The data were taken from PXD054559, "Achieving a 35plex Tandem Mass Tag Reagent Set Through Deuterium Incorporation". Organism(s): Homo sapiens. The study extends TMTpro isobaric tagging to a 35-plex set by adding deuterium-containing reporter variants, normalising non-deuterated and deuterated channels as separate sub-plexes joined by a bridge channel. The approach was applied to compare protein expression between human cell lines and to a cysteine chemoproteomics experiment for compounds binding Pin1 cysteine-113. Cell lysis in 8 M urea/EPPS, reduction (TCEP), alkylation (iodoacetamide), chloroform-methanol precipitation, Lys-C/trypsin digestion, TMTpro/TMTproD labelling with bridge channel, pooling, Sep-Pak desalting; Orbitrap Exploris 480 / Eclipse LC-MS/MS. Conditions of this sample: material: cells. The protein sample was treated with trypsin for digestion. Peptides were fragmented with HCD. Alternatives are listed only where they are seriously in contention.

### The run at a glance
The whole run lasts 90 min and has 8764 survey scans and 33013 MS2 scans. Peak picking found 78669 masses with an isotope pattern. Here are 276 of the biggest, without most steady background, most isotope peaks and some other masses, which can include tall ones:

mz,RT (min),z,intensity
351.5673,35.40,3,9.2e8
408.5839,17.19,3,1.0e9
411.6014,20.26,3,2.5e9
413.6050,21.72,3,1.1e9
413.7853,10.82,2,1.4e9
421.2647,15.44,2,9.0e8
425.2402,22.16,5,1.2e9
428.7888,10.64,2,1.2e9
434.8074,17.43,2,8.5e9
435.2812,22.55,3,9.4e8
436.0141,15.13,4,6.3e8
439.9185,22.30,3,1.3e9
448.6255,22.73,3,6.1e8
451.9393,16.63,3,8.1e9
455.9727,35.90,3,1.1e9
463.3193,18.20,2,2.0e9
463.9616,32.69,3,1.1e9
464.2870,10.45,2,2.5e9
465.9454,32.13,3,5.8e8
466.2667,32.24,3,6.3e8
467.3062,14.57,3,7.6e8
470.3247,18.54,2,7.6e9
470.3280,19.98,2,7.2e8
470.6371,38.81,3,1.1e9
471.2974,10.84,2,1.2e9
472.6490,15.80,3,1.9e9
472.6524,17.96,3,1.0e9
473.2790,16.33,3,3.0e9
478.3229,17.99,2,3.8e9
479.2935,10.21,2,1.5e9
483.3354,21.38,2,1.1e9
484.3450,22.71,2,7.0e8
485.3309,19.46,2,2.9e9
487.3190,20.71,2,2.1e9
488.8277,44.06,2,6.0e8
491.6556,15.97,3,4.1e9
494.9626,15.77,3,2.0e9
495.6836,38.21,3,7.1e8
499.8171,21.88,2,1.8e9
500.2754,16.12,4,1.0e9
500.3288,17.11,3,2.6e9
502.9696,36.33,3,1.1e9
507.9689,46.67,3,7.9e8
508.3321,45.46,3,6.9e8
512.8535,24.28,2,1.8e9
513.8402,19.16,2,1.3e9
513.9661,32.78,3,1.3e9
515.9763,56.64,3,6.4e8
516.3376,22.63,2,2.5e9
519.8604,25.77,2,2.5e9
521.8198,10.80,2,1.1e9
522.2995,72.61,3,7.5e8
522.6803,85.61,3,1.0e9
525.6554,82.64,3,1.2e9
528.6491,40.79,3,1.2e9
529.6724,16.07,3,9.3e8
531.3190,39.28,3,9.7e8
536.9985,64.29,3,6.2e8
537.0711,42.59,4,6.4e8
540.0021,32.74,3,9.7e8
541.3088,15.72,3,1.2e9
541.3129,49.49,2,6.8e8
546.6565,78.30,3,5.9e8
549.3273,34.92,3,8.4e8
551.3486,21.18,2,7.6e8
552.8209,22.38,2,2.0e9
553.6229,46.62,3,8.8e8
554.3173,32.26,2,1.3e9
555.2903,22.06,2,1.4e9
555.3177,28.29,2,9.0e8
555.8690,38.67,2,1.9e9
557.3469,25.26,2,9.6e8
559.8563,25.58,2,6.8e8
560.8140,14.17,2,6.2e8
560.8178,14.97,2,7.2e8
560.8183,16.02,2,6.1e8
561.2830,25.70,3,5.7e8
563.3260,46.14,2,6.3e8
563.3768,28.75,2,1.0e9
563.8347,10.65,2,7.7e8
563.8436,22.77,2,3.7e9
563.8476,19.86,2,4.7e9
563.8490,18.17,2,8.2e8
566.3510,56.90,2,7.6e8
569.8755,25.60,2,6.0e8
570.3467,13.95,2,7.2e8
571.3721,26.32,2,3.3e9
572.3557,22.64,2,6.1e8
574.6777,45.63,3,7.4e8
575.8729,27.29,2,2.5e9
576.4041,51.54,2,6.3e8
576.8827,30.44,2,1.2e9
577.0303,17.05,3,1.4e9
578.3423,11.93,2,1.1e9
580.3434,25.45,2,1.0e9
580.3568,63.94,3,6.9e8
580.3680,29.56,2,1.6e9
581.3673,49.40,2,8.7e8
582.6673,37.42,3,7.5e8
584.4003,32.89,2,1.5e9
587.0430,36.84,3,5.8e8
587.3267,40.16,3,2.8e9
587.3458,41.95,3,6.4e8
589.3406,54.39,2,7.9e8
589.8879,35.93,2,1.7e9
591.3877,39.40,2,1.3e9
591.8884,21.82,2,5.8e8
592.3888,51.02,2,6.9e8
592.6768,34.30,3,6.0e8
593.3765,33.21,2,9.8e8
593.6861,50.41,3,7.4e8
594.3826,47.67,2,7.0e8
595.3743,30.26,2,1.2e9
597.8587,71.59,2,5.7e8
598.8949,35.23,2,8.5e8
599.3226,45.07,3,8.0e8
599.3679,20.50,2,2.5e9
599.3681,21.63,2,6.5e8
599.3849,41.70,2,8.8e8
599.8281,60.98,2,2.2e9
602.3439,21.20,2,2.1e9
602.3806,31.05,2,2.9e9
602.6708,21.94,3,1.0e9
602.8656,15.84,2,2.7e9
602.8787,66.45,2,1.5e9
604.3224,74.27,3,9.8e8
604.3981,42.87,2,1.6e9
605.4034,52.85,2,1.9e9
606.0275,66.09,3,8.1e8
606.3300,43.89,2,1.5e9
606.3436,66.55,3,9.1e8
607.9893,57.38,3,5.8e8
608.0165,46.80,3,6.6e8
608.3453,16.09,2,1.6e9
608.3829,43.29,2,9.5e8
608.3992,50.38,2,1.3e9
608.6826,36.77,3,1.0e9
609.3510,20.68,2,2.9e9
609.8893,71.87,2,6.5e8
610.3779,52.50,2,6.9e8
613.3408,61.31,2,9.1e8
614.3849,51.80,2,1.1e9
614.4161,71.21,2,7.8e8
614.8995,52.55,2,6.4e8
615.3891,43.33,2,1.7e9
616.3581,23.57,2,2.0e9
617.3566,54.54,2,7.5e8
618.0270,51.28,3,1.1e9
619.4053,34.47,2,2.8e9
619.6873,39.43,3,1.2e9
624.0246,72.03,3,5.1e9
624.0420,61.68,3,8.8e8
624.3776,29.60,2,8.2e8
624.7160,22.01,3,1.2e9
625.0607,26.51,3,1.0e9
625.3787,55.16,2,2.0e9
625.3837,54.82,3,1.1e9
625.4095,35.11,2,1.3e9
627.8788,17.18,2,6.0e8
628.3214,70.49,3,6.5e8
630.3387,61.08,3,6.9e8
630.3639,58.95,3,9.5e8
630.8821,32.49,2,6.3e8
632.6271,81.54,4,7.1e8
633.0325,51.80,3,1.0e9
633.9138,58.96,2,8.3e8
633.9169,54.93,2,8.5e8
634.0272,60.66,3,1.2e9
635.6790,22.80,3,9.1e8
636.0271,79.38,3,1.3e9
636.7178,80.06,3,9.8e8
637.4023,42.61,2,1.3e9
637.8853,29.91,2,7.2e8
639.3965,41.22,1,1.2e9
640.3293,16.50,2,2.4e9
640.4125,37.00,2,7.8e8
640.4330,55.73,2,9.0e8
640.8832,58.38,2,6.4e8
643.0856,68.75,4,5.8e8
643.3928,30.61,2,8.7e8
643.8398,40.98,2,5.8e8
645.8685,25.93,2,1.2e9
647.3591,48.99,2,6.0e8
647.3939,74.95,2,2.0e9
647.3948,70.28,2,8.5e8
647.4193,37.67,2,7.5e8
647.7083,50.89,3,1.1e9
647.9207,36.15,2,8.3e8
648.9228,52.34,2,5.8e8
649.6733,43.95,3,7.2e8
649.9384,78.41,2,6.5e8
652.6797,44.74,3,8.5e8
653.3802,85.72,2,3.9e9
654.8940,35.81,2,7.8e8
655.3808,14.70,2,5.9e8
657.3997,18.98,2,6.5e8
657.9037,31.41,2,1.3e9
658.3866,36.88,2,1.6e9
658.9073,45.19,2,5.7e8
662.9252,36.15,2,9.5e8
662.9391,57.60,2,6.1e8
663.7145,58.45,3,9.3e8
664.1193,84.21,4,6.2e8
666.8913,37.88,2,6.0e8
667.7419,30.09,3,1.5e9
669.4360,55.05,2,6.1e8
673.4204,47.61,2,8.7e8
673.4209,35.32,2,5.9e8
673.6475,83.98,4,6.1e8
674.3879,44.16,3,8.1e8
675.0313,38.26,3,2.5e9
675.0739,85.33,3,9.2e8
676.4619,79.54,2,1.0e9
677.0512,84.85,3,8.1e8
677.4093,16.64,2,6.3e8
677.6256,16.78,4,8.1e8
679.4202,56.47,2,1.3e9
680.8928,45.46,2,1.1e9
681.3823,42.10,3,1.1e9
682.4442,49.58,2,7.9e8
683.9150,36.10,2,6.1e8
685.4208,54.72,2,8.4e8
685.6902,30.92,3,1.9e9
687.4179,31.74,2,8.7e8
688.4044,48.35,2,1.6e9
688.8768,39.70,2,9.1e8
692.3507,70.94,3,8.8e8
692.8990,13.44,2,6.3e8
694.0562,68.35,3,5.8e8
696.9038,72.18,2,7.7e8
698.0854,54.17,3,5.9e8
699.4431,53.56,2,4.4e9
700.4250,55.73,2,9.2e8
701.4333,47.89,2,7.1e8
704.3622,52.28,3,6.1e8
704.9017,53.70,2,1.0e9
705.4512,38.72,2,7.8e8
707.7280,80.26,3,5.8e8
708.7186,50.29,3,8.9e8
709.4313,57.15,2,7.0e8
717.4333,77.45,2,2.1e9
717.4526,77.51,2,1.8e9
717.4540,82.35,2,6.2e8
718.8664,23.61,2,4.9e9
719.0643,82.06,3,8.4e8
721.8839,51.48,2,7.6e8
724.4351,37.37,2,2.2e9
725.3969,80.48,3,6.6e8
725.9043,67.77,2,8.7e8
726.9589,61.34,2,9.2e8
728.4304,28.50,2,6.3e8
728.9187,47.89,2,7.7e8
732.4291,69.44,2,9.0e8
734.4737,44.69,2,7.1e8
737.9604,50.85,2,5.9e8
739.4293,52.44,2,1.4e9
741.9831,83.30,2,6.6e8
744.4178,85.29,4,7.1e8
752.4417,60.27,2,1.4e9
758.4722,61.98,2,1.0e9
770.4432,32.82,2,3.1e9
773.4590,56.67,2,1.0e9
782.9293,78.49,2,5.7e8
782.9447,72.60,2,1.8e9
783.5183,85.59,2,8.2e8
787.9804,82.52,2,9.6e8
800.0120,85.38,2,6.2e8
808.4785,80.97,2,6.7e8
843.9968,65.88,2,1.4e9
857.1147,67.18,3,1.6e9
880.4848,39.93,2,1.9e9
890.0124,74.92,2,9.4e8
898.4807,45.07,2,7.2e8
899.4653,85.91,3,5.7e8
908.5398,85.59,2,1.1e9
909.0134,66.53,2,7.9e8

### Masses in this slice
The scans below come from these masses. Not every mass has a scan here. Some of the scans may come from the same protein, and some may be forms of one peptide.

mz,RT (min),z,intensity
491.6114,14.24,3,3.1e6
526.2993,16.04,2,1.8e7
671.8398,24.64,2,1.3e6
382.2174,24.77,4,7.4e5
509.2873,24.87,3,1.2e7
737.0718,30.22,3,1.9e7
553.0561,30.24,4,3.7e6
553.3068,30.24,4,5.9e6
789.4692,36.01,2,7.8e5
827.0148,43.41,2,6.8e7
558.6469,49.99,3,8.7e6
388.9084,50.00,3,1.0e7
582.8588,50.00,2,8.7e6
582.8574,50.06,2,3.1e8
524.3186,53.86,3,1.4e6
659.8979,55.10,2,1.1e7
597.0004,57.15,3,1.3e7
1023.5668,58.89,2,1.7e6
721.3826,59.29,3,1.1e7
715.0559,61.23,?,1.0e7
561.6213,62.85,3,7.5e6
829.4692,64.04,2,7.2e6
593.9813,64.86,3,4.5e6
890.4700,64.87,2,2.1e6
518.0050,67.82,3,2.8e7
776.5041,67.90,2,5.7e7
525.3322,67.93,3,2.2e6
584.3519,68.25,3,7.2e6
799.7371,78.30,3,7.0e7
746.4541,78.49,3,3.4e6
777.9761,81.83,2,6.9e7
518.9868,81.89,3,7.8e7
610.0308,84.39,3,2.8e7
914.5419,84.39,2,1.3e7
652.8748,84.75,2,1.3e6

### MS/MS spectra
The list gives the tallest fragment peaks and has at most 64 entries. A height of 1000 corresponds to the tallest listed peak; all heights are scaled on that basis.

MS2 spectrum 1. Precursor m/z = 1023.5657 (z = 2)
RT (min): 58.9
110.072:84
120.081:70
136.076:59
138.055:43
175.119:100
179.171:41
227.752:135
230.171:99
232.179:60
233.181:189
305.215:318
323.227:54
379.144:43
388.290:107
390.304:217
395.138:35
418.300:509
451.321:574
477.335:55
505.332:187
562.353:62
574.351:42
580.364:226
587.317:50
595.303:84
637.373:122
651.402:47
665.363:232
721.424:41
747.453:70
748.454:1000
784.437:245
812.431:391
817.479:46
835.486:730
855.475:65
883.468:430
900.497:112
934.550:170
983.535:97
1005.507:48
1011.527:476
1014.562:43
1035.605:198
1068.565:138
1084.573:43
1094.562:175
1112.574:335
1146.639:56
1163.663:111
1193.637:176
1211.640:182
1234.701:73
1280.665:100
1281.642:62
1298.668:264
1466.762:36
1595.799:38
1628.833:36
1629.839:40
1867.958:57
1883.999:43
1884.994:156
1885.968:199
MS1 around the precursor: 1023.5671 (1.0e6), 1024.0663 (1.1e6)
Putative IDs:
* (tmtpro)-LSC(cam)FAQTVSPAEK(tmtpro), probability 99%
From: Fascin (FSCN1, Q16658)
Peaks accounted for: y4 (748.45); y5 (835.49); y1 (451.32); b1 (418.30); b6 (1011.53); b5 (883.47); b4 (812.43); b7 (1112.57); tag ion (305.22); b9 (1298.67); a4 (784.44); b3 (665.36); y2 (580.36); a1 (390.30); y7 (1035.61); b2 (505.33); b8 (1211.64); b8-H2O (1193.64); b7-H2O (1094.56); y6 (934.55); a3 (637.37); y8 (1163.66); b9-H2O (1280.67); a6 (983.54); y9 (1234.70); F immonium (120.08); a5 (855.48); b9-NH3 (1281.64); y2-H2O (562.35); y8-NH3 (1146.64); a2 (477.34); y3 (651.40); y5-H2O (817.48); precursor-H2O++ (1014.56); int. C(cam)FA (379.14); y12 isotope (1629.84); b12 (1595.80); b11 (1466.76); y12 (1628.83); int. SC(cam)F (395.14)

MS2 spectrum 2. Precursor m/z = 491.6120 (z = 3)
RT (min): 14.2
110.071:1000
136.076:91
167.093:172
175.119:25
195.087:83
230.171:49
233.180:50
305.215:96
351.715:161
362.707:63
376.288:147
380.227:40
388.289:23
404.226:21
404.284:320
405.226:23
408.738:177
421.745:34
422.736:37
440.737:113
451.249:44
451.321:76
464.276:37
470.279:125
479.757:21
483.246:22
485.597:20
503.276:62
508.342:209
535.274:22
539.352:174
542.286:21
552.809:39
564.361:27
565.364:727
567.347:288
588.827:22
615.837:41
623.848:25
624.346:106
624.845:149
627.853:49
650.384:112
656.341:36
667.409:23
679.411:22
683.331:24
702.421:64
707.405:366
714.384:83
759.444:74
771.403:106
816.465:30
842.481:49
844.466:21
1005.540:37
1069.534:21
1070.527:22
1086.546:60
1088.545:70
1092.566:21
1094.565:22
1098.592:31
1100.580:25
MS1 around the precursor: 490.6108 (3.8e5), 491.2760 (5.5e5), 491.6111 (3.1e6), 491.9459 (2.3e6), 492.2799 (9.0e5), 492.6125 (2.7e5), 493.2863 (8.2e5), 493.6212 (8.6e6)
Putative IDs:
* (tmtpro)-VYM(ox)GHGGK(tmtpro), probability 99%
From: Cytosolic non-specific dipeptidase (CNDP2, Q96KP4)
Peaks accounted for: H immonium (110.07); y3 (565.36); b4-CH4SO (707.41); b1 (404.28); b2 (567.35); y2 (508.34); a2 (539.35); int. GH-CO (167.09); y4++ (351.72); a1 (376.29); precursor-CH4SO+++ (470.28); b3-CH4SO (650.38); b4 (771.40); tag ion (305.22); Y immonium (136.08); int. GH (195.09); b3 (714.38); y1 (451.32); y5 (759.44); y4 (702.42); y7-CH4SO++ (503.28); y6-CH4SO (842.48); y5++ (380.23); y7-CH4SO (1005.54); b6++ (483.25); y7++ (535.27); y7 (1069.53); b5-CH4SO (844.47)

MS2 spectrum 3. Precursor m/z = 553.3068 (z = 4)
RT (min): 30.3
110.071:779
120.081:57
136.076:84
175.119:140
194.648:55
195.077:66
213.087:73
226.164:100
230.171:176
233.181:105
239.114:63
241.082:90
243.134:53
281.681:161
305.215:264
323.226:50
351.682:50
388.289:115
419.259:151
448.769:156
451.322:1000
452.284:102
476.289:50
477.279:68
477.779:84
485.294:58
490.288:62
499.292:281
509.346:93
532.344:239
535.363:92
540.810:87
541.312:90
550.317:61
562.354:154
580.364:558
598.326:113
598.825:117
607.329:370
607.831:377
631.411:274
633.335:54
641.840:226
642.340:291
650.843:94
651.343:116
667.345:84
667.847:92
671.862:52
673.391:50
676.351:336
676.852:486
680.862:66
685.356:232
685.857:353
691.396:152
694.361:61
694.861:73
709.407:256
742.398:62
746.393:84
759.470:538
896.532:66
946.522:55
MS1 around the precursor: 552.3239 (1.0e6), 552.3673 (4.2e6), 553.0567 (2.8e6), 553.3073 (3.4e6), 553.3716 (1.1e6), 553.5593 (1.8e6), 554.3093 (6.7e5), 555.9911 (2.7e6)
Putative IDs:
* (tmtpro)-NIVQHTTDSSLEEK(tmtpro) with an M+1 precursor, probability 99%
From: ESF1 homolog (ESF1, Q9H501)
Peaks accounted for: y1 (451.32); H immonium (110.07); y2 (580.36); b4 (759.47); b8++ isotope (607.83); b8++ (607.33); b10-H2O++ isotope (685.86); b9-H2O++ isotope (642.34); b6++ (499.29); b3 (631.41); tag ion (305.22); y3 (709.41); b2 (532.34); b10-H2O++ (685.36); b9-H2O++ (641.84); y2-H2O++ (281.68); b5++ (448.77); y2-H2O (562.35); y3-H2O (691.40); b1 (419.26); b8-H2O++ isotope (598.83); b9++ isotope (651.34); b8-H2O++ (598.33); y1++ (226.16); b9++ (650.84); b7-H2O++ isotope (541.31); b7-H2O++ (540.81); b10++ isotope (694.86); b5 (896.53); int. HT (239.11); b11-NH3++ (742.40); b6-H2O++ (490.29); b10++ (694.36); int. LE (243.13)

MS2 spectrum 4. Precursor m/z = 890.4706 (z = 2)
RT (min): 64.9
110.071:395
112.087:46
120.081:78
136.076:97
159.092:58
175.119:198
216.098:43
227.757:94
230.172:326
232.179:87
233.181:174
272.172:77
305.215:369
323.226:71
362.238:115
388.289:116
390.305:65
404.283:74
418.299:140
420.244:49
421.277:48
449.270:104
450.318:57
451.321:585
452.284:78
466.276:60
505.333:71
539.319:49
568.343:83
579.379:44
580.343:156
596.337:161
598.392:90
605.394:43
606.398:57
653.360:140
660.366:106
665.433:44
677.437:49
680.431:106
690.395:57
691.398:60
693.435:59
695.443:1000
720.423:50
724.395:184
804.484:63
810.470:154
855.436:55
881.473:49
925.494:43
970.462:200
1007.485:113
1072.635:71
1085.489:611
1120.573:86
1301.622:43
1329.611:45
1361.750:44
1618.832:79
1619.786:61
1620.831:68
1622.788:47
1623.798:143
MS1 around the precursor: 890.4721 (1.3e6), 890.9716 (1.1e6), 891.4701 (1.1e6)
Putative IDs:
* (tmtpro)-GSFGAMDDPFK(tmtpro), probability 99%
From: Epidermal growth factor receptor substrate 15-like 1 (EPS15L1, Q9UBC2)
Peaks accounted for: y3 (695.44); b8 (1085.49); y1 (451.32); tag ion (305.22); b7 (970.46); b5 (724.40); b3 (596.34); y4 (810.47); b4 (653.36); b1 (362.24); b2 (449.27); y2 (598.39); a3 (568.34); F immonium (120.08); b6 (855.44); a2 (421.28); b10 (1329.61); a10 (1301.62); y5 (925.49)

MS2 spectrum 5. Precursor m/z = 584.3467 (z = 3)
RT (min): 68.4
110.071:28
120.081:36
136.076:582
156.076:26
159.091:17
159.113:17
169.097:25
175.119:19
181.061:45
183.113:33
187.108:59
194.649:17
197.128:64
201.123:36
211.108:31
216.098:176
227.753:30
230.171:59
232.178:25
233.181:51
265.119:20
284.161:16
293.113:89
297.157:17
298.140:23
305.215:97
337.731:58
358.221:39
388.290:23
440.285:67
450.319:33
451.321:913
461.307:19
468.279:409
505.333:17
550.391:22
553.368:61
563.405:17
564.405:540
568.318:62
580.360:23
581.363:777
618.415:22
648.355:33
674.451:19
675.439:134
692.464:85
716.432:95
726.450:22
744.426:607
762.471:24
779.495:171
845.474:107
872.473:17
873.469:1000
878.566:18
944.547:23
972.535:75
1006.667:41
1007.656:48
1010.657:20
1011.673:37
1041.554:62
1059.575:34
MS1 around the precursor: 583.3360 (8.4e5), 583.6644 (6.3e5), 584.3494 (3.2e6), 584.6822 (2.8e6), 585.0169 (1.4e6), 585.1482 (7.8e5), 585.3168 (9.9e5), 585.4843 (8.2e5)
Putative IDs:
* (tmtpro)-YLYEVSQLK(tmtpro), probability 99%
From: Cytosolic non-specific dipeptidase (CNDP2, Q96KP4)
Peaks accounted for: b4 (873.47); y1 (451.32); b2 (581.36); b3 (744.43); Y immonium (136.08); y2 (564.41); b1 (468.28); int. SQ (216.10); y4 (779.50); y3-NH3 (675.44); a4 (845.47); tag ion (305.22); a3 (716.43); int. YE (293.11); y3 (692.46); b5 (972.54); a1 (440.29); b6-H2O (1041.55); a2 (553.37); int. VS (187.11); b6 (1059.58); int. VS-H2O (169.10); y4-NH3 (762.47); a5 (944.55); int. YE-CO (265.12); y3-H2O (674.45); y5 (878.57); int. VS-CO (159.11)

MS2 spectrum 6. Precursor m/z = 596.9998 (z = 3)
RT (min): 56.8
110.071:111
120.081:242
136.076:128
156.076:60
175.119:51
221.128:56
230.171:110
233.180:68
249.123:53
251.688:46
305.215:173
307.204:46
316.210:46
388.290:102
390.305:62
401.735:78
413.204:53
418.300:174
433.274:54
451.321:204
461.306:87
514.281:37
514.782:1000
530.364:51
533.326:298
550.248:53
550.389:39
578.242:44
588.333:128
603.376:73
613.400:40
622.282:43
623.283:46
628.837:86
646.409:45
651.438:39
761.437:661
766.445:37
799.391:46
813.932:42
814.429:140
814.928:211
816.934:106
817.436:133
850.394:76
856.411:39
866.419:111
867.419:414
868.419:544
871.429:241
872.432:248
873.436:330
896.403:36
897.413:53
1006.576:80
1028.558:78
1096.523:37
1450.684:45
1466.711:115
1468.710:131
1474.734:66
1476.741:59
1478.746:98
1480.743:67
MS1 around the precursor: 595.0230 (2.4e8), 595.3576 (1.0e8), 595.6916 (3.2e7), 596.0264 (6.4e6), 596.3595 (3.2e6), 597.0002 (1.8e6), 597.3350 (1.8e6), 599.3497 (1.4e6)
Putative IDs:
* (tmtpro)-IDIDPEETVK(tmtpro) with a sodium ion in place of a proton (+21.982 Da) (unlocalised), probability 90%
From: UV excision repair protein RAD23 homolog B (RAD23B, P54727)
Peaks accounted for: y6++ (514.78); b4 (761.44); b2 (533.33); y1 (451.32); b1 (418.30); tag ion (305.22); y8++ (628.84); y4++ (401.74); y6 (1028.56); a1 (390.31); b3 (646.41); int. PEE(na)TV (578.24); y3 (651.44); y2 (550.39)

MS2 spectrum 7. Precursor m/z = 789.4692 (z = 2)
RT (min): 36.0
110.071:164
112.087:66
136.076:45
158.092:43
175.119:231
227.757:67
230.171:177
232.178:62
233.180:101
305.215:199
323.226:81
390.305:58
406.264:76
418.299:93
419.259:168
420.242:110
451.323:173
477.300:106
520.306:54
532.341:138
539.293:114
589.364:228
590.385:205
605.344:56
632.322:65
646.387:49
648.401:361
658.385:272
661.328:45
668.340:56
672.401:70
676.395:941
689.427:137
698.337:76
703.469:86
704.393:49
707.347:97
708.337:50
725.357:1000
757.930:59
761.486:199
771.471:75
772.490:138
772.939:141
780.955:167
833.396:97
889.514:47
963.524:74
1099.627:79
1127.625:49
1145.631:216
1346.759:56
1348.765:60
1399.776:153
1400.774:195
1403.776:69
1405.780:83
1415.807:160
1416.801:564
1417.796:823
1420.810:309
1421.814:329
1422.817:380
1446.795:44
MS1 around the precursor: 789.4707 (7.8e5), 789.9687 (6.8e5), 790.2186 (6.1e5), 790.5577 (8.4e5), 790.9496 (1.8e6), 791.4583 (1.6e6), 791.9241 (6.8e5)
Putative IDs:
* (tmtpro)-LRDYQFK(tmtpro), probability 75%
* other, probability 25%
From: ESF1 homolog (ESF1, Q9H501), if the peptide is right
Peaks accounted for: tag ion (305.22); y1 (451.32); precursor-NH3++ (780.96); b3 (689.43); b1 (418.30); a6 (1099.63); b5-NH3 (963.52); b3-NH3 (672.40); R-NH3 immonium (112.09); a1 (390.31); b6 (1127.63); y4 (889.51); Y immonium (136.08)

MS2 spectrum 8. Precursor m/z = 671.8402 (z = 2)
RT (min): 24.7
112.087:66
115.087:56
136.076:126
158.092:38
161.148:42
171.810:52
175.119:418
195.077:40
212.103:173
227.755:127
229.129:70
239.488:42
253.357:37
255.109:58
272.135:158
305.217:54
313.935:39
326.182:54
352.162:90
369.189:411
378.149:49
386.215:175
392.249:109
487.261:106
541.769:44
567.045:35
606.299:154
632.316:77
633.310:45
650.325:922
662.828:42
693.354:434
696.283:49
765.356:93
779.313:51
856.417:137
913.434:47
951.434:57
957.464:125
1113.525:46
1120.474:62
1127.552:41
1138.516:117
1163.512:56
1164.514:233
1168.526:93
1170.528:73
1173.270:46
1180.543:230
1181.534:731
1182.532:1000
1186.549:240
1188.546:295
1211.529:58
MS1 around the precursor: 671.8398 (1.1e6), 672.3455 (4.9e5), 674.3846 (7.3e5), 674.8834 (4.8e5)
Putative IDs:
* (tmtpro)-SWDYTPNR, probability 99%
From: Microtubule cross-linking factor 1 (MTCL1, Q9Y4B5)
Peaks accounted for: y5 (650.33); b3 (693.35); y1 (175.12); y3-NH3 (369.19); y3 (386.22); int. PN (212.10); y2-NH3 (272.14); b4 (856.42); Y immonium (136.08); b5 (957.46); b1 (392.25); y4 (487.26); y6 (765.36); y5-H2O (632.32); R-NH3 immonium (112.09); y7 (951.43); precursor-H2O++ (662.83); y1-NH3 (158.09)

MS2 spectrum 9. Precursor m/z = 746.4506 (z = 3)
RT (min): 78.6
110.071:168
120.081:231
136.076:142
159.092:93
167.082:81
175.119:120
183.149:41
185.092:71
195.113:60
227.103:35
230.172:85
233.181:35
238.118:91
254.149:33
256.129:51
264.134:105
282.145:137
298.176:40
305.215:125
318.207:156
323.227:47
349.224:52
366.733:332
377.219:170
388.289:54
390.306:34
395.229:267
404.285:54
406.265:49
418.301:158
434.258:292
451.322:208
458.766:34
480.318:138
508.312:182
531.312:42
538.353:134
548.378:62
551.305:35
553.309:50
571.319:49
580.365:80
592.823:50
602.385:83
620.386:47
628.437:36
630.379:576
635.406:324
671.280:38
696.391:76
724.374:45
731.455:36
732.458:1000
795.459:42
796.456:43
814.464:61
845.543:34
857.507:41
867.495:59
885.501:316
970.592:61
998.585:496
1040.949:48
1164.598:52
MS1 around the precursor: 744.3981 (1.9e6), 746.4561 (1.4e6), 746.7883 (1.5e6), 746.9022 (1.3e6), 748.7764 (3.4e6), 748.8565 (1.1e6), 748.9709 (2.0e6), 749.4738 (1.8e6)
Putative IDs:
* (tmtpro)-EPVPSALPPSLIPPSK(tmtpro), probability 99%
From: Epidermal growth factor receptor substrate 15-like 1 (EPS15L1, Q9UBC2)
Peaks accounted for: y4 (732.46); b3 (630.38); b7 (998.59); y4++ (366.73); y3 (635.41); b6 (885.50); b1 (434.26); int. LPPS (395.23); y1 (451.32); int. PPSLI (508.31); y3++ (318.21); int. PPS (282.15); y2 (538.35); tag ion (305.22); int. PPS-H2O (264.13); int. PSA-H2O (238.12); a3 (602.39); int. PS-H2O (167.08); int. PS (185.09); b5 (814.46); a7 (970.59); int. PP (195.11); b6-H2O (867.50); int. PSA (256.13); a1 (406.27); y9++ (620.39); b5-H2O (796.46); b2 (531.31); a6 (857.51); int. PSL (298.18); y5 (845.54)

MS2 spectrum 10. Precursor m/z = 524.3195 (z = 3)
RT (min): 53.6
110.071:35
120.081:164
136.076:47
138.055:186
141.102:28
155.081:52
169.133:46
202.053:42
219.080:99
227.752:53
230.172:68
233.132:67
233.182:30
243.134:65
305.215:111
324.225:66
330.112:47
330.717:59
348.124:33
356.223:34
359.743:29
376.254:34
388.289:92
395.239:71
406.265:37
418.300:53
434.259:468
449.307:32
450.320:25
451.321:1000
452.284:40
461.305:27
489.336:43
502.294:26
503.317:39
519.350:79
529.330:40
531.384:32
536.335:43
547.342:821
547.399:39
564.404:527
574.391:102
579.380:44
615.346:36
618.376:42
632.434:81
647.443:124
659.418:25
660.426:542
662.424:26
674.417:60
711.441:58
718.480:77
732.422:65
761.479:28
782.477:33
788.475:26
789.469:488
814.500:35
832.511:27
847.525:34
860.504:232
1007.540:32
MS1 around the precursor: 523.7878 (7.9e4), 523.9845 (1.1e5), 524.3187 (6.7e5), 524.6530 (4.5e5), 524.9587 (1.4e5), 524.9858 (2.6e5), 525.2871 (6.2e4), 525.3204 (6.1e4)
Putative IDs:
* (tmtpro)-EIIEAM(ox)LK(tmtpro), probability 99%
From: Lysosome membrane protein 2 (SCARB2, Q14108)
Peaks accounted for: y1 (451.32); b2 (547.34); b3 (660.43); y2 (564.40); b4 (789.47); b1 (434.26); b5 (860.50); y3-CH4SO (647.44); tag ion (305.22); int. AM(ox) (219.08); a3 (632.43); a2 (519.35); y4-CH4SO (718.48); y3-CH4SO++ (324.23); int. IE (243.13); y3 (711.44); int. EAM(ox)-H2O (330.11); b2-H2O (529.33); a1 (406.27); y3++ (356.22); y5-CH4SO (847.53); int. EAM(ox) (348.12); y4 (782.48); b6 (1007.54); a5 (832.51)

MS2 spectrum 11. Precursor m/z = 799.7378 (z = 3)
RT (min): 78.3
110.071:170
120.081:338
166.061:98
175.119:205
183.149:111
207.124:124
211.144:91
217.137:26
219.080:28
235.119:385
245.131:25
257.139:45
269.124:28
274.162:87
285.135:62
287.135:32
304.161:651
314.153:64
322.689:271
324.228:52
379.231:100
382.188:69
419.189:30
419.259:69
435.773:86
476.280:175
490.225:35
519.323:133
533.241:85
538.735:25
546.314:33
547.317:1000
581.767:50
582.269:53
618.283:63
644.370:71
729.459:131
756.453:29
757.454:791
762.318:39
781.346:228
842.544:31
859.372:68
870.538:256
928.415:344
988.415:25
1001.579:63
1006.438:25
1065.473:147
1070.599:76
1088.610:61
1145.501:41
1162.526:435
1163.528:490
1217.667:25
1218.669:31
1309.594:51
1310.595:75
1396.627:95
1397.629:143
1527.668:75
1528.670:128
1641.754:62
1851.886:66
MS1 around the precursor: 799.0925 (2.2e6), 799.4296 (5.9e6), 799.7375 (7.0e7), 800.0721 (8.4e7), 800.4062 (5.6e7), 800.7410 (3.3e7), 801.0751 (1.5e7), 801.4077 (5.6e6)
Putative IDs:
* (tmtpro)-NGAPIIMSFPHFYQADER, probability 99%
From: Lysosome membrane protein 2 (SCARB2, Q14108)
Peaks accounted for: b3 (547.32); b5 (757.45); y2 (304.16); y9 isotope (1163.53); y9 (1162.53); int. PH (235.12); y7 (928.42); F immonium (120.08); b6 (870.54); y6 (781.35); y1 (175.12); b2 (476.28); H immonium (110.07); y8 (1065.47); y11 isotope (1397.63); a3 (519.32); a5 (729.46); y12 isotope (1528.67); int. PH-CO (207.12); int. PI-CO (183.15); y11 (1396.63); int. PI (211.14); y8++ (533.24); b8-H2O (1070.60); y12 (1527.67); y10 isotope (1310.60); b4 (644.37); int. FPH (382.19); b1 (419.26); y5 (618.28); b7 (1001.58); int. HF (285.14); b8 (1088.61); y9++ isotope (582.27); int. PII (324.23); y10 (1309.59); y9++ (581.77); int. HF-CO (257.14); y9-NH3 (1145.50); y4 (490.23); y2-NH3 (287.14); a6 (842.54); b9-H2O isotope (1218.67); y3 (419.19); int. MS (219.08); int. IM-CO (217.14); b9-H2O (1217.67); int. IM (245.13)

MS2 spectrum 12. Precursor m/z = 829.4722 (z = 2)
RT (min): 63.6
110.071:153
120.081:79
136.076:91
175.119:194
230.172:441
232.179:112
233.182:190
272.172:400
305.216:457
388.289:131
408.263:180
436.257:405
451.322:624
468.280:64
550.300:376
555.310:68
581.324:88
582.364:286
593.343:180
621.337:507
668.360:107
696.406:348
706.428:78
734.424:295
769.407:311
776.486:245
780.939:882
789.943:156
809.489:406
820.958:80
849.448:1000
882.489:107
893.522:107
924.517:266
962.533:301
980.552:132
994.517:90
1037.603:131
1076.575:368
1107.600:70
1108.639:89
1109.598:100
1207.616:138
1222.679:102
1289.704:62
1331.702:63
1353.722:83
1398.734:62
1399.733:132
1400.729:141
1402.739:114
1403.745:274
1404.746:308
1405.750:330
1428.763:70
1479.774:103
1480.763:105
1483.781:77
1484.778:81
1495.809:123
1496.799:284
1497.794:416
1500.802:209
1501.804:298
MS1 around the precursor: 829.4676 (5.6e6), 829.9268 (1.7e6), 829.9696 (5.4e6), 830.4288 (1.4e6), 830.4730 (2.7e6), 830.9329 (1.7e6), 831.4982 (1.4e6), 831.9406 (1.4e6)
Putative IDs:
* (tmtpro)-MNALDLNMK(tmtpro), probability 99%
From: Heme oxygenase 2 (HMOX2, P30519)
Peaks accounted for: b5 (849.45); y1 (451.32); b3 (621.34); tag ion (305.22); y4 (809.49); b1 (436.26); b2 (550.30); b7 (1076.58); y3 (696.41); b6 (962.53); b4 (734.42); y2 (582.36); y5 (924.52); a1 (408.26); a3 (593.34); b8 (1207.62); y6 (1037.60); y8 (1222.68); y7 (1108.64); precursor-NH3++ (820.96); a4 (706.43)

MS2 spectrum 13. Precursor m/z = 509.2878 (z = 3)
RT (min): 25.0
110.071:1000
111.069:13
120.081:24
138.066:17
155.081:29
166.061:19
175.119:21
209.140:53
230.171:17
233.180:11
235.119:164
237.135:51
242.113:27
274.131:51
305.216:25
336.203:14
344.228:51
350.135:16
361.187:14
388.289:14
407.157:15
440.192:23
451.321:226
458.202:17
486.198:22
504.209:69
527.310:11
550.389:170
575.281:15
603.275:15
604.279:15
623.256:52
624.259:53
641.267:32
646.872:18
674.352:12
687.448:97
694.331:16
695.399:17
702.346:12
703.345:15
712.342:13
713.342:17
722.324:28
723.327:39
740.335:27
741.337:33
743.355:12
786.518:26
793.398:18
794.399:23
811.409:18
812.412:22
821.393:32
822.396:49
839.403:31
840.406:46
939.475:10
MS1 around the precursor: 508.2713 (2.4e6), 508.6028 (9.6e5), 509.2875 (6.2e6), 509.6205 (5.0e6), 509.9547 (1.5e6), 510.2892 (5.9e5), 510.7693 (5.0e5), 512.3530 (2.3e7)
Putative IDs:
* HPGSFDVVHVK(tmtpro), probability 99%
From: Small ribosomal subunit protein eS4, X isoform (RPS4X, P62701) (or a close relative)
Peaks accounted for: H immonium (110.07); y1 (451.32); y2 (550.39); b2 (235.12); y3 (687.45); int. PGSFD (504.21); int. VH-CO (209.14); b6-H2O (623.26); int. VH (237.14); y3++ (344.23); b3-H2O (274.13); b8-H2O (821.39); b6 (641.27); b8 (839.40); int. PG (155.08); b7-H2O (722.32); int. PGS (242.11); b7 (740.34); y4 (786.52); tag ion (305.22); F immonium (120.08); a8 (811.41); int. SFD (350.14); int. GSFD (407.16); int. PGSFDV (603.28); int. VVH (336.20); a7 (712.34)

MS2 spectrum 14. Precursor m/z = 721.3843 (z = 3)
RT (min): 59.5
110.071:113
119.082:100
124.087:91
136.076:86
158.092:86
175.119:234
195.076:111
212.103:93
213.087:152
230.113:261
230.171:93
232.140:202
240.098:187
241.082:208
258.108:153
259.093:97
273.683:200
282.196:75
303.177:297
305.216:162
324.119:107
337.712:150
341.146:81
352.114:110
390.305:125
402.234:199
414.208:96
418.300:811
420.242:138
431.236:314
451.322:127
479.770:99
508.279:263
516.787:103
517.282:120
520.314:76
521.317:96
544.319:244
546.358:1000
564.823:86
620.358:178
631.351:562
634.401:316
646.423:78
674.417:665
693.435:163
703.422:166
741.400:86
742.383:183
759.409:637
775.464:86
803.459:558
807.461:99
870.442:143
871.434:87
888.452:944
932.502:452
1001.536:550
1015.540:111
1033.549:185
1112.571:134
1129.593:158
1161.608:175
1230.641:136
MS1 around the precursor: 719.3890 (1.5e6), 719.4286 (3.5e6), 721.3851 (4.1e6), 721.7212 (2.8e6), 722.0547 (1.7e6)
Putative IDs:
* (tmtpro)-LQQEETQLEQSIQAGR, probability 99%
From: Epidermal growth factor receptor substrate 15-like 1 (EPS15L1, Q9UBC2)
Peaks accounted for: b2 (546.36); y8 (888.45); b1 (418.30); b3 (674.42); y7 (759.41); y6 (631.35); b4 (803.46); y9 (1001.54); b5 (932.50); y4 (431.24); y3 (303.18); int. TQ (230.11); y5 (544.32); y1 (175.12); int. EE-H2O (241.08); y2 (232.14); int. QE-H2O (240.10); b6 (1033.55); y7-NH3 (742.38); b7 (1161.61); tag ion (305.22); y10 (1129.59); int. QE (258.11); y8-H2O (870.44); y11 (1230.64); y10-NH3 (1112.57); a1 (390.31); b6-H2O (1015.54); int. EE (259.09); y4-NH3 (414.21); int. TQ-H2O (212.10); y8-NH3 (871.43); y1-NH3 (158.09); y7-H2O (741.40); a4 (775.46); a3 (646.42)

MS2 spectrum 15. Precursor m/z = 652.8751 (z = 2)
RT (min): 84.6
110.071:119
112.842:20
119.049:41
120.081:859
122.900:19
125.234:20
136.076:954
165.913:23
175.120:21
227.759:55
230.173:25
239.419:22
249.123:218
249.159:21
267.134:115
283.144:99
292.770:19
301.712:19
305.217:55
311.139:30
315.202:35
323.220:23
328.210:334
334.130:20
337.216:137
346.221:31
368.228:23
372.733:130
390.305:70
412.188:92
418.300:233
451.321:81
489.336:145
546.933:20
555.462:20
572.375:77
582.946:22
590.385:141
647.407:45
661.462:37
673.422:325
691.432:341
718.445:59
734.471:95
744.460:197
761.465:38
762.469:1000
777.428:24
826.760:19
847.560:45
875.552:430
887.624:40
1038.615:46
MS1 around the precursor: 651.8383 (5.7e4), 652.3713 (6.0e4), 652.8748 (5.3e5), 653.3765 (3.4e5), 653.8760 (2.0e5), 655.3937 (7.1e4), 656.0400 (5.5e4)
Putative IDs:
* (tmtpro)-LATTALYFT, probability 99%
From: Heme oxygenase 2 (HMOX2, P30519)
Peaks accounted for: b5 (762.47); Y immonium (136.08); F immonium (120.08); b6 (875.55); b4 (691.43); b4-H2O (673.42); b1 (418.30); y2-H2O (249.12); b5-H2O (744.46); b2 (489.34); b3 (590.39); y2 (267.13); int. YF-CO (283.14); a5 (734.47); y3-H2O (412.19); b3-H2O (572.38); a1 (390.31); tag ion (305.22); b7 (1038.62); a6 (847.56); int. YF (311.14)

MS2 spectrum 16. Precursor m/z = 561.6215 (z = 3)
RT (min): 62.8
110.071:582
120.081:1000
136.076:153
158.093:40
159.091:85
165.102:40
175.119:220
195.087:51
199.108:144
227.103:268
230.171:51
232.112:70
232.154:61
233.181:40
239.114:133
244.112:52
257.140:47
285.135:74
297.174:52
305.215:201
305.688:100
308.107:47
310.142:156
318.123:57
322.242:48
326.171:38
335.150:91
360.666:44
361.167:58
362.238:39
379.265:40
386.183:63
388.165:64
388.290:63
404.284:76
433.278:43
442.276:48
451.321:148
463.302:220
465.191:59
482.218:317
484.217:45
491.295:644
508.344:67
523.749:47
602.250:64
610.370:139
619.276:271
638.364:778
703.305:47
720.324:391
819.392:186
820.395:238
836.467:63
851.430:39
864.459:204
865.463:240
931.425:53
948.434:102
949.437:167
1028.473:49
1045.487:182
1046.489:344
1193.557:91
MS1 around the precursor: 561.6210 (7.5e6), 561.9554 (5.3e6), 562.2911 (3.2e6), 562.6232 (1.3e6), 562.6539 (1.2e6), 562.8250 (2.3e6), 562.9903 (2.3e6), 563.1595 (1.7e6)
Putative IDs:
* (tmtpro)-WFPEVTHFC(cam)R, probability 99%
From: Rho-related GTP-binding protein RhoF (RHOF, Q9HBH0)
Peaks accounted for: F immonium (120.08); b2 (638.36); b1 (491.30); H immonium (110.07); y5 (720.32); y3 (482.22); y4 (619.28); int. PE (227.10); a1 (463.30); y1 (175.12); b4 (864.46); tag ion (305.22); y6 (819.39); y8 (1045.49); y4++ (310.14); int. PE-CO (199.11); a2 (610.37); int. TH (239.11); y7 (948.43); y2 (335.15); W immonium (159.09); int. HF (285.14); y4-NH3 (602.25); a4 (836.47); int. THF (386.18); y3-NH3 (465.19); y2-NH3 (318.12); y8-NH3 (1028.47); int. HF-CO (257.14); int. FC(cam) (308.11); y5-NH3 (703.31); y5++ (360.67); y1-NH3 (158.09); int. PEV (326.17)

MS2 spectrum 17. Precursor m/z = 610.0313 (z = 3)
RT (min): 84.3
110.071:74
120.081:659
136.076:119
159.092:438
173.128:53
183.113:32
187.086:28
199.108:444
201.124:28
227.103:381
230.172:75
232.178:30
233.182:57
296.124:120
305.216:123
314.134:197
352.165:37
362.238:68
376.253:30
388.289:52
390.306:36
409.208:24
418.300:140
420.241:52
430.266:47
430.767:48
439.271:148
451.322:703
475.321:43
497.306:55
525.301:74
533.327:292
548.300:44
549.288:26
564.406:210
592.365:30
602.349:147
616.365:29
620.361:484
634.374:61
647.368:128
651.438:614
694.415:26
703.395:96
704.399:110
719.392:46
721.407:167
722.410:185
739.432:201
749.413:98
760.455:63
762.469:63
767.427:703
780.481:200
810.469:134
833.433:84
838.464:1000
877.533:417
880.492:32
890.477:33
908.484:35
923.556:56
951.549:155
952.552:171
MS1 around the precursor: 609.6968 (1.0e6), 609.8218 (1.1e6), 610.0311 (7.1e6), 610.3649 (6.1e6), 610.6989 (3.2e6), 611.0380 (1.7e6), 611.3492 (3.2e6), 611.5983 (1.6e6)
Putative IDs:
* (tmtpro)-LDSFAIPESLK(tmtpro), probability 99%
From: ATP-dependent DNA helicase DDX31 (DDX31, Q9H8H2)
Peaks accounted for: b5 (838.46); y1 (451.32); b4 (767.43); F immonium (120.08); y3 (651.44); b3 (620.36); int. PE-CO (199.11); y5 (877.53); int. PE (227.10); b2 (533.33); y2 (564.41); a4 (739.43); y4 (780.48); int. PES (314.13); b6 isotope (952.55); b6 (951.55); y5++ (439.27); b3-H2O (602.35); b1 (418.30); a5 (810.47); tag ion (305.22); int. PES-H2O (296.12); b4-H2O (749.41); y4-H2O (762.47); a6 (923.56); int. SL-CO (173.13); y5-H2O++ isotope (430.77); y5-H2O++ (430.27); a1 (390.31); int. SL-H2O (183.11); a3 (592.37); int. SL (201.12)

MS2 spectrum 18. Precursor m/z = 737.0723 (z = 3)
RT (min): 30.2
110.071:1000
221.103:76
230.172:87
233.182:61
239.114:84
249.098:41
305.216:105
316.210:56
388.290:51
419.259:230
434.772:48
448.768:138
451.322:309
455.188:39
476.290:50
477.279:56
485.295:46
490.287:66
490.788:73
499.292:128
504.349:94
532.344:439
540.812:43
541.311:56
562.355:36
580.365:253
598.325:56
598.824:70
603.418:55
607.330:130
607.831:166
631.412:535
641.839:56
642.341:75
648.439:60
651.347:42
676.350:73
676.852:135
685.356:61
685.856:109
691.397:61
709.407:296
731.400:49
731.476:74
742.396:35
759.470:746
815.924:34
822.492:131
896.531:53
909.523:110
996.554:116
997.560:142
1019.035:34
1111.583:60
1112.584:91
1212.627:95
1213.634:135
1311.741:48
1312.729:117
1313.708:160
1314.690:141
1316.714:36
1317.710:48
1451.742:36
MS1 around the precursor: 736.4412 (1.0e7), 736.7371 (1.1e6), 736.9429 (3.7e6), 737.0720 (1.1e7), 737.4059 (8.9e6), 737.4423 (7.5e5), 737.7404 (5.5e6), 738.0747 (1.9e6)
Putative IDs:
* (tmtpro)-NIVQHTTDSSLEEK(tmtpro), probability 99%
From: ESF1 homolog (ESF1, Q9H501)
Peaks accounted for: H immonium (110.07); b4 (759.47); b3 (631.41); b2 (532.34); y1 (451.32); y3 (709.41); y2 (580.37); b1 (419.26); b8++ isotope (607.83); y6 isotope (997.56); b5++ (448.77); y8 isotope (1213.63); y4 (822.49); b8++ (607.33); b6++ (499.29); y6 (996.55); y5 (909.52); tag ion (305.22); y8 (1212.63); a2 (504.35); int. HT (239.11); int. HT-H2O (221.10); b9-H2O++ isotope (642.34); a4 (731.48); b6-H2O++ isotope (490.79); b8-H2O++ isotope (598.82); b6-H2O++ (490.29); y3-H2O (691.40); b10-H2O++ (685.36); y7 (1111.58); b7-H2O++ isotope (541.31); b8-H2O++ (598.33); b9-H2O++ (641.84); a3 (603.42); b5 (896.53); precursor-NH3+++ (731.40); b7-H2O++ (540.81); int. HTTD (455.19); y2-H2O (562.36); b11-NH3++ (742.40)

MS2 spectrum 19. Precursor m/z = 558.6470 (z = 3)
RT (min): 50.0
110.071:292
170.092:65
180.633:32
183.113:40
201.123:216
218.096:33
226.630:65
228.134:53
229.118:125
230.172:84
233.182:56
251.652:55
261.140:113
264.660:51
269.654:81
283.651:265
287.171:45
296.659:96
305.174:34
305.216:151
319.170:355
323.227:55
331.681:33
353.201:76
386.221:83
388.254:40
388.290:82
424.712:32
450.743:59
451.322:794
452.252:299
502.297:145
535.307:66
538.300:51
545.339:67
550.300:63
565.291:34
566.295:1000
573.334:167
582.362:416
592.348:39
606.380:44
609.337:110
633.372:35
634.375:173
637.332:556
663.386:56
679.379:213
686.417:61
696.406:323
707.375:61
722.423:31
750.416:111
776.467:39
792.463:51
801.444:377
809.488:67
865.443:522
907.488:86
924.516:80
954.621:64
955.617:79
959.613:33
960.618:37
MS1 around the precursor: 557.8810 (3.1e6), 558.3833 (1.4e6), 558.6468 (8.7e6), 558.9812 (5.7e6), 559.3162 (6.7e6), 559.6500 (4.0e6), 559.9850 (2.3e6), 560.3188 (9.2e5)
Against scan 12, this peptide measures about 15.99 Da heavier. The peaks in common include that scan's y1, y2, y3, y4 and y5. Shifted by that mass: scan 12's b1 to 452.25, b2 to 566.30, b3 to 637.33, b4 to 750.42, b5 to 865.44.
Putative IDs:
* (tmtpro)-M(ox)NALDLNMK(tmtpro), probability 99%
From: Heme oxygenase 2 (HMOX2, P30519)
Peaks accounted for: b2 (566.30); y1 (451.32); b3 (637.33); b5 (865.44); y2 (582.36); b5-CH4SO (801.44); y3 (696.41); b1 (452.25); int. LD-CO (201.12); y3-NH3 (679.38); b3-CH4SO (573.33); tag ion (305.22); b2-CH4SO (502.30); int. LD (229.12); b4 (750.42); a3 (609.34); y5-NH3 (907.49); y5 (924.52); y4 (809.49); b4-CH4SO (686.42); int. LN (228.13); a2 (538.30); y4-NH3 (792.46); a4 (722.42)

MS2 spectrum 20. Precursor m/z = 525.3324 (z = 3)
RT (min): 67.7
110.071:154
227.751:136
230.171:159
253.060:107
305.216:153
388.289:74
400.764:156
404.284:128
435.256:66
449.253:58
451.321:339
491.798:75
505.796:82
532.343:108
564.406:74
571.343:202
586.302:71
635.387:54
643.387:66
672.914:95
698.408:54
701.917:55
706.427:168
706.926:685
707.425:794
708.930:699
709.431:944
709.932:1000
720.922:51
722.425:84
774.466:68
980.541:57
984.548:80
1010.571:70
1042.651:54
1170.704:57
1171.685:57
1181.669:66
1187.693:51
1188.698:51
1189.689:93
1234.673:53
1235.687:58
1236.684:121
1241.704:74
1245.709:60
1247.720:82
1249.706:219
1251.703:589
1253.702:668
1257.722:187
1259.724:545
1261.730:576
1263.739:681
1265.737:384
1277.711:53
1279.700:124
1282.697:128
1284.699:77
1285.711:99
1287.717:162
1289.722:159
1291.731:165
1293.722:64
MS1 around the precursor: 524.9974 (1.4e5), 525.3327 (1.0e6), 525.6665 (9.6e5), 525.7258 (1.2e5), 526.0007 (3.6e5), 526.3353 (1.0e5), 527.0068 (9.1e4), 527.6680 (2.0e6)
Putative IDs: unidentified

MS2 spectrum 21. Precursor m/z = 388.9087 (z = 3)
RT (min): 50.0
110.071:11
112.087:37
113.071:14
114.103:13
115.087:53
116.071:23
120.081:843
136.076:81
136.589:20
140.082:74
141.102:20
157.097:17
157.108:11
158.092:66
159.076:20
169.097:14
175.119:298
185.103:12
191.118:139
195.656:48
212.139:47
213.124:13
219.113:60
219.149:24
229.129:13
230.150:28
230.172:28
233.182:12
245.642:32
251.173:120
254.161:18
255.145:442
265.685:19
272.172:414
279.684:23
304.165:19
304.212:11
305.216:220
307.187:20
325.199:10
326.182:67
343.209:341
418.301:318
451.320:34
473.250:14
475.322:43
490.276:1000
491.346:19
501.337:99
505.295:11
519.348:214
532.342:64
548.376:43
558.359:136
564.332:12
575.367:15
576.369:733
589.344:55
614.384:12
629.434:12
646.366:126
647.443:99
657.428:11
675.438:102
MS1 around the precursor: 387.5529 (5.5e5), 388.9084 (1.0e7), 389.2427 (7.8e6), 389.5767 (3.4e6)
Putative IDs:
* (tmtpro)-LTGVFAPR, probability 99%
From: Small ribosomal subunit protein eS4, X isoform (RPS4X, P62701) (or a close relative)
Peaks accounted for: y4 (490.28); F immonium (120.08); b3 (576.37); y2-NH3 (255.15); y2 (272.17); y3 (343.21); b1 (418.30); y1 (175.12); tag ion (305.22); b2 (519.35); int. FA-CO (191.12); b3-H2O (558.36); y6 (646.37); b4 (675.44); b2-H2O (501.34); a4 (647.44); y3-NH3 (326.18); y1-NH3 (158.09); int. FA (219.11); y5 (589.34); a3 (548.38); R-NH3 immonium (112.09); y4++ (245.64); int. AP-CO (141.10); y2++ (136.59); int. TG (159.08); a2 (491.35); int. GVF (304.17); y2-H2O (254.16); int. GV (157.10); y4-NH3 (473.25); int. AP (169.10); y1-H2O (157.11); b4-H2O (657.43); y3-H2O (325.20)

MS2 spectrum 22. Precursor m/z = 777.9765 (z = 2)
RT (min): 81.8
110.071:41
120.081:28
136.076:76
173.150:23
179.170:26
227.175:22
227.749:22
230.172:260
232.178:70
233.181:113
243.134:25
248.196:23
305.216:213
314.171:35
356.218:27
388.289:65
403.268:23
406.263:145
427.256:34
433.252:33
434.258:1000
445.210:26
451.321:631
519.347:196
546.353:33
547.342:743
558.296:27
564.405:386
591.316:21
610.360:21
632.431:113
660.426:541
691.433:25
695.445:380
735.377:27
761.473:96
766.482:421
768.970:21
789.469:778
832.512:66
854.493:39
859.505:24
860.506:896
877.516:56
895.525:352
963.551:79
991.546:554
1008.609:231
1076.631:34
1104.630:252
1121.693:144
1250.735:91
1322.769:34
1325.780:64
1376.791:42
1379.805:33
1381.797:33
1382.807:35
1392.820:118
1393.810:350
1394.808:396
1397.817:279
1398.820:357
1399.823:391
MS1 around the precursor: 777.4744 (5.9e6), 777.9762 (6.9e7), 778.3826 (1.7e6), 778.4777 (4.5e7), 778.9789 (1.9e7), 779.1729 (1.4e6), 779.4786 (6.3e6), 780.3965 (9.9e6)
Compared with scan 10, this peptide measures about 16.00 Da lighter. The peaks in common include that scan's b1, b2, b3, b4, b5, y1 and y2. Shifted by that mass: that scan's b6 to 991.55, y3 to 695.45, y4 to 766.48.
Putative IDs:
* (tmtpro)-EIIEAMLK(tmtpro), probability 99%
From: Lysosome membrane protein 2 (SCARB2, Q14108)
Peaks accounted for: b1 (434.26); b5 (860.51); b4 (789.47); b2 (547.34); y1 (451.32); b6 (991.55); b3 (660.43); y4 (766.48); y2 (564.41); y3 (695.45); y5 (895.53); b7 (1104.63); y6 (1008.61); tag ion (305.22); a2 (519.35); a1 (406.26); y7 (1121.69); a3 (632.43); a4 (761.47); a6 (963.55); a5 (832.51); y5-H2O (877.52); int. IEA (314.17); a7 (1076.63); int. IIEA (427.26); int. IIE (356.22); int. IEAM (445.21); int. IE (243.13); int. II (227.18); precursor-H2O++ (768.97)

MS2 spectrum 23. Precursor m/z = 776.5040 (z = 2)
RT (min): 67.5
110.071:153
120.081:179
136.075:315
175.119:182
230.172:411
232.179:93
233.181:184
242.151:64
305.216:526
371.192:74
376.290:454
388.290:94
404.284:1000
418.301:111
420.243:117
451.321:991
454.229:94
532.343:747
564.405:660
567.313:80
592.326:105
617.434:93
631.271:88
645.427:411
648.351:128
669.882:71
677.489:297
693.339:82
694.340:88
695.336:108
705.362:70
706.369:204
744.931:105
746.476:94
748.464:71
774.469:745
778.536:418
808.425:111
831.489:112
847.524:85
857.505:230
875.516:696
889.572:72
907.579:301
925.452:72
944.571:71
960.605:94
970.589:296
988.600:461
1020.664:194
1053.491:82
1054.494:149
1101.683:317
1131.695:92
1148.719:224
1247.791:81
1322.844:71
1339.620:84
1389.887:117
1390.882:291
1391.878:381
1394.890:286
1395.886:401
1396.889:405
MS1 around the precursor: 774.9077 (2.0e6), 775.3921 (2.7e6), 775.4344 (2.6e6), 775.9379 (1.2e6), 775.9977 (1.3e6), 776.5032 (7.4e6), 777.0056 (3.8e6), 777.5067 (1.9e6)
Putative IDs:
* (tmtpro)-VQLETIIK(tmtpro), probability 99%
From: Epidermal growth factor receptor substrate 15-like 1 (EPS15L1, Q9UBC2)
Peaks accounted for: b1 (404.28); y1 (451.32); b2 (532.34); b4 (774.47); b5 (875.52); y2 (564.41); tag ion (305.22); b6 (988.60); a1 (376.29); y4 (778.54); b3 (645.43); b7 (1101.68); y5 (907.58); y3 (677.49); b6-H2O (970.59); b5-H2O (857.51); y7 (1148.72); y6 (1020.66); a6 (960.61); a4 (746.48); a3 (617.43); y7-NH3 (1131.70); a5 (847.52); int. QLE (371.19); y5-H2O (889.57); int. QL (242.15)

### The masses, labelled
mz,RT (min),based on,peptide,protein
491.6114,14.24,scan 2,(tmtpro)-VYM(ox)GHGGK(tmtpro),CNDP2
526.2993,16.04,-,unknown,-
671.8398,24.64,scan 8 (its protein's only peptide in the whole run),(tmtpro)-SWDYTPNR,MTCL1 (rests on one peptide)
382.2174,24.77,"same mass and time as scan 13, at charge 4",HPGSFDVVHVK(tmtpro),RPS4X (or a close relative)
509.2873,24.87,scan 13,HPGSFDVVHVK(tmtpro),RPS4X (or a close relative)
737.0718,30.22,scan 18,(tmtpro)-NIVQHTTDSSLEEK(tmtpro),ESF1
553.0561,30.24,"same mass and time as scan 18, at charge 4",(tmtpro)-NIVQHTTDSSLEEK(tmtpro),ESF1
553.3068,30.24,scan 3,(tmtpro)-NIVQHTTDSSLEEK(tmtpro) with an M+1 precursor,ESF1
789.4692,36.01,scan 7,(tmtpro)-LRDYQFK(tmtpro) (uncertain),"ESF1, if the peptide is right"
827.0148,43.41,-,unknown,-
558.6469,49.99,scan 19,(tmtpro)-M(ox)NALDLNMK(tmtpro),HMOX2
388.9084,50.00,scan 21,(tmtpro)-LTGVFAPR,RPS4X (or a close relative)
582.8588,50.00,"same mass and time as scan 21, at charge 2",(tmtpro)-LTGVFAPR,RPS4X (or a close relative)
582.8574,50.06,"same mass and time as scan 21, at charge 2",(tmtpro)-LTGVFAPR,RPS4X (or a close relative)
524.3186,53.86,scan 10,(tmtpro)-EIIEAM(ox)LK(tmtpro),SCARB2
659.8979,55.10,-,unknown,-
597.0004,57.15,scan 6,(tmtpro)-IDIDPEETVK(tmtpro) with a sodium ion in place of a proton (+21.982 Da) (unlocalised),RAD23B
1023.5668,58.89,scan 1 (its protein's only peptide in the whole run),(tmtpro)-LSC(cam)FAQTVSPAEK(tmtpro),FSCN1 (rests on one peptide)
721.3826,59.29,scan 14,(tmtpro)-LQQEETQLEQSIQAGR,EPS15L1
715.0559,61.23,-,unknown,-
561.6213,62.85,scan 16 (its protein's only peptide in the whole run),(tmtpro)-WFPEVTHFC(cam)R,RHOF (rests on one peptide)
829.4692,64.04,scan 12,(tmtpro)-MNALDLNMK(tmtpro),HMOX2
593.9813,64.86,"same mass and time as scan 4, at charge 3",(tmtpro)-GSFGAMDDPFK(tmtpro),EPS15L1
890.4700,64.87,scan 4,(tmtpro)-GSFGAMDDPFK(tmtpro),EPS15L1
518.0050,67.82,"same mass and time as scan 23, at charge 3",(tmtpro)-VQLETIIK(tmtpro),EPS15L1
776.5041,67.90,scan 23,(tmtpro)-VQLETIIK(tmtpro),EPS15L1
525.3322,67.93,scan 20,unknown,-
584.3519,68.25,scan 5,(tmtpro)-YLYEVSQLK(tmtpro),CNDP2
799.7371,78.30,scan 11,(tmtpro)-NGAPIIMSFPHFYQADER,SCARB2
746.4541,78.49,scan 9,(tmtpro)-EPVPSALPPSLIPPSK(tmtpro),EPS15L1
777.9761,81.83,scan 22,(tmtpro)-EIIEAMLK(tmtpro),SCARB2
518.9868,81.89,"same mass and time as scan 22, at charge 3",(tmtpro)-EIIEAMLK(tmtpro),SCARB2
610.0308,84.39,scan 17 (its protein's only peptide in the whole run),(tmtpro)-LDSFAIPESLK(tmtpro),DDX31 (rests on one peptide)
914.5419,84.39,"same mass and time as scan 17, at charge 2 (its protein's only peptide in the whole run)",(tmtpro)-LDSFAIPESLK(tmtpro),DDX31 (rests on one peptide)
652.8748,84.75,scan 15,(tmtpro)-LATTALYFT,HMOX2

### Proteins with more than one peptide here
- Scans 2 and 5: 2 peptides of Cytosolic non-specific dipeptidase (CNDP2, Q96KP4). These scans cover residues 376-383 and 466-474 of its 475 residues.
- Scans 4, 9, 14 and 23: 4 peptides of Epidermal growth factor receptor substrate 15-like 1 (EPS15L1, Q9UBC2). These scans cover residues 198-213, 508-531 and 592-602 of its 864 residues.
- Scans 10, 11 and 22: 2 peptides of Lysosome membrane protein 2 (SCARB2, Q14108). These scans cover residues 154-161 and 331-348 of its 478 residues.
- Scans 12, 15 and 19: 2 peptides of Heme oxygenase 2 (HMOX2, P30519). These scans cover residues 69-77 and 206-214 of its 316 residues.
- Scans 13 and 21: 2 peptides of Small ribosomal subunit protein eS4, X isoform (RPS4X, P62701). These scans cover residues 23-30 and 201-211 of its 263 residues. Each could also come from a close relative.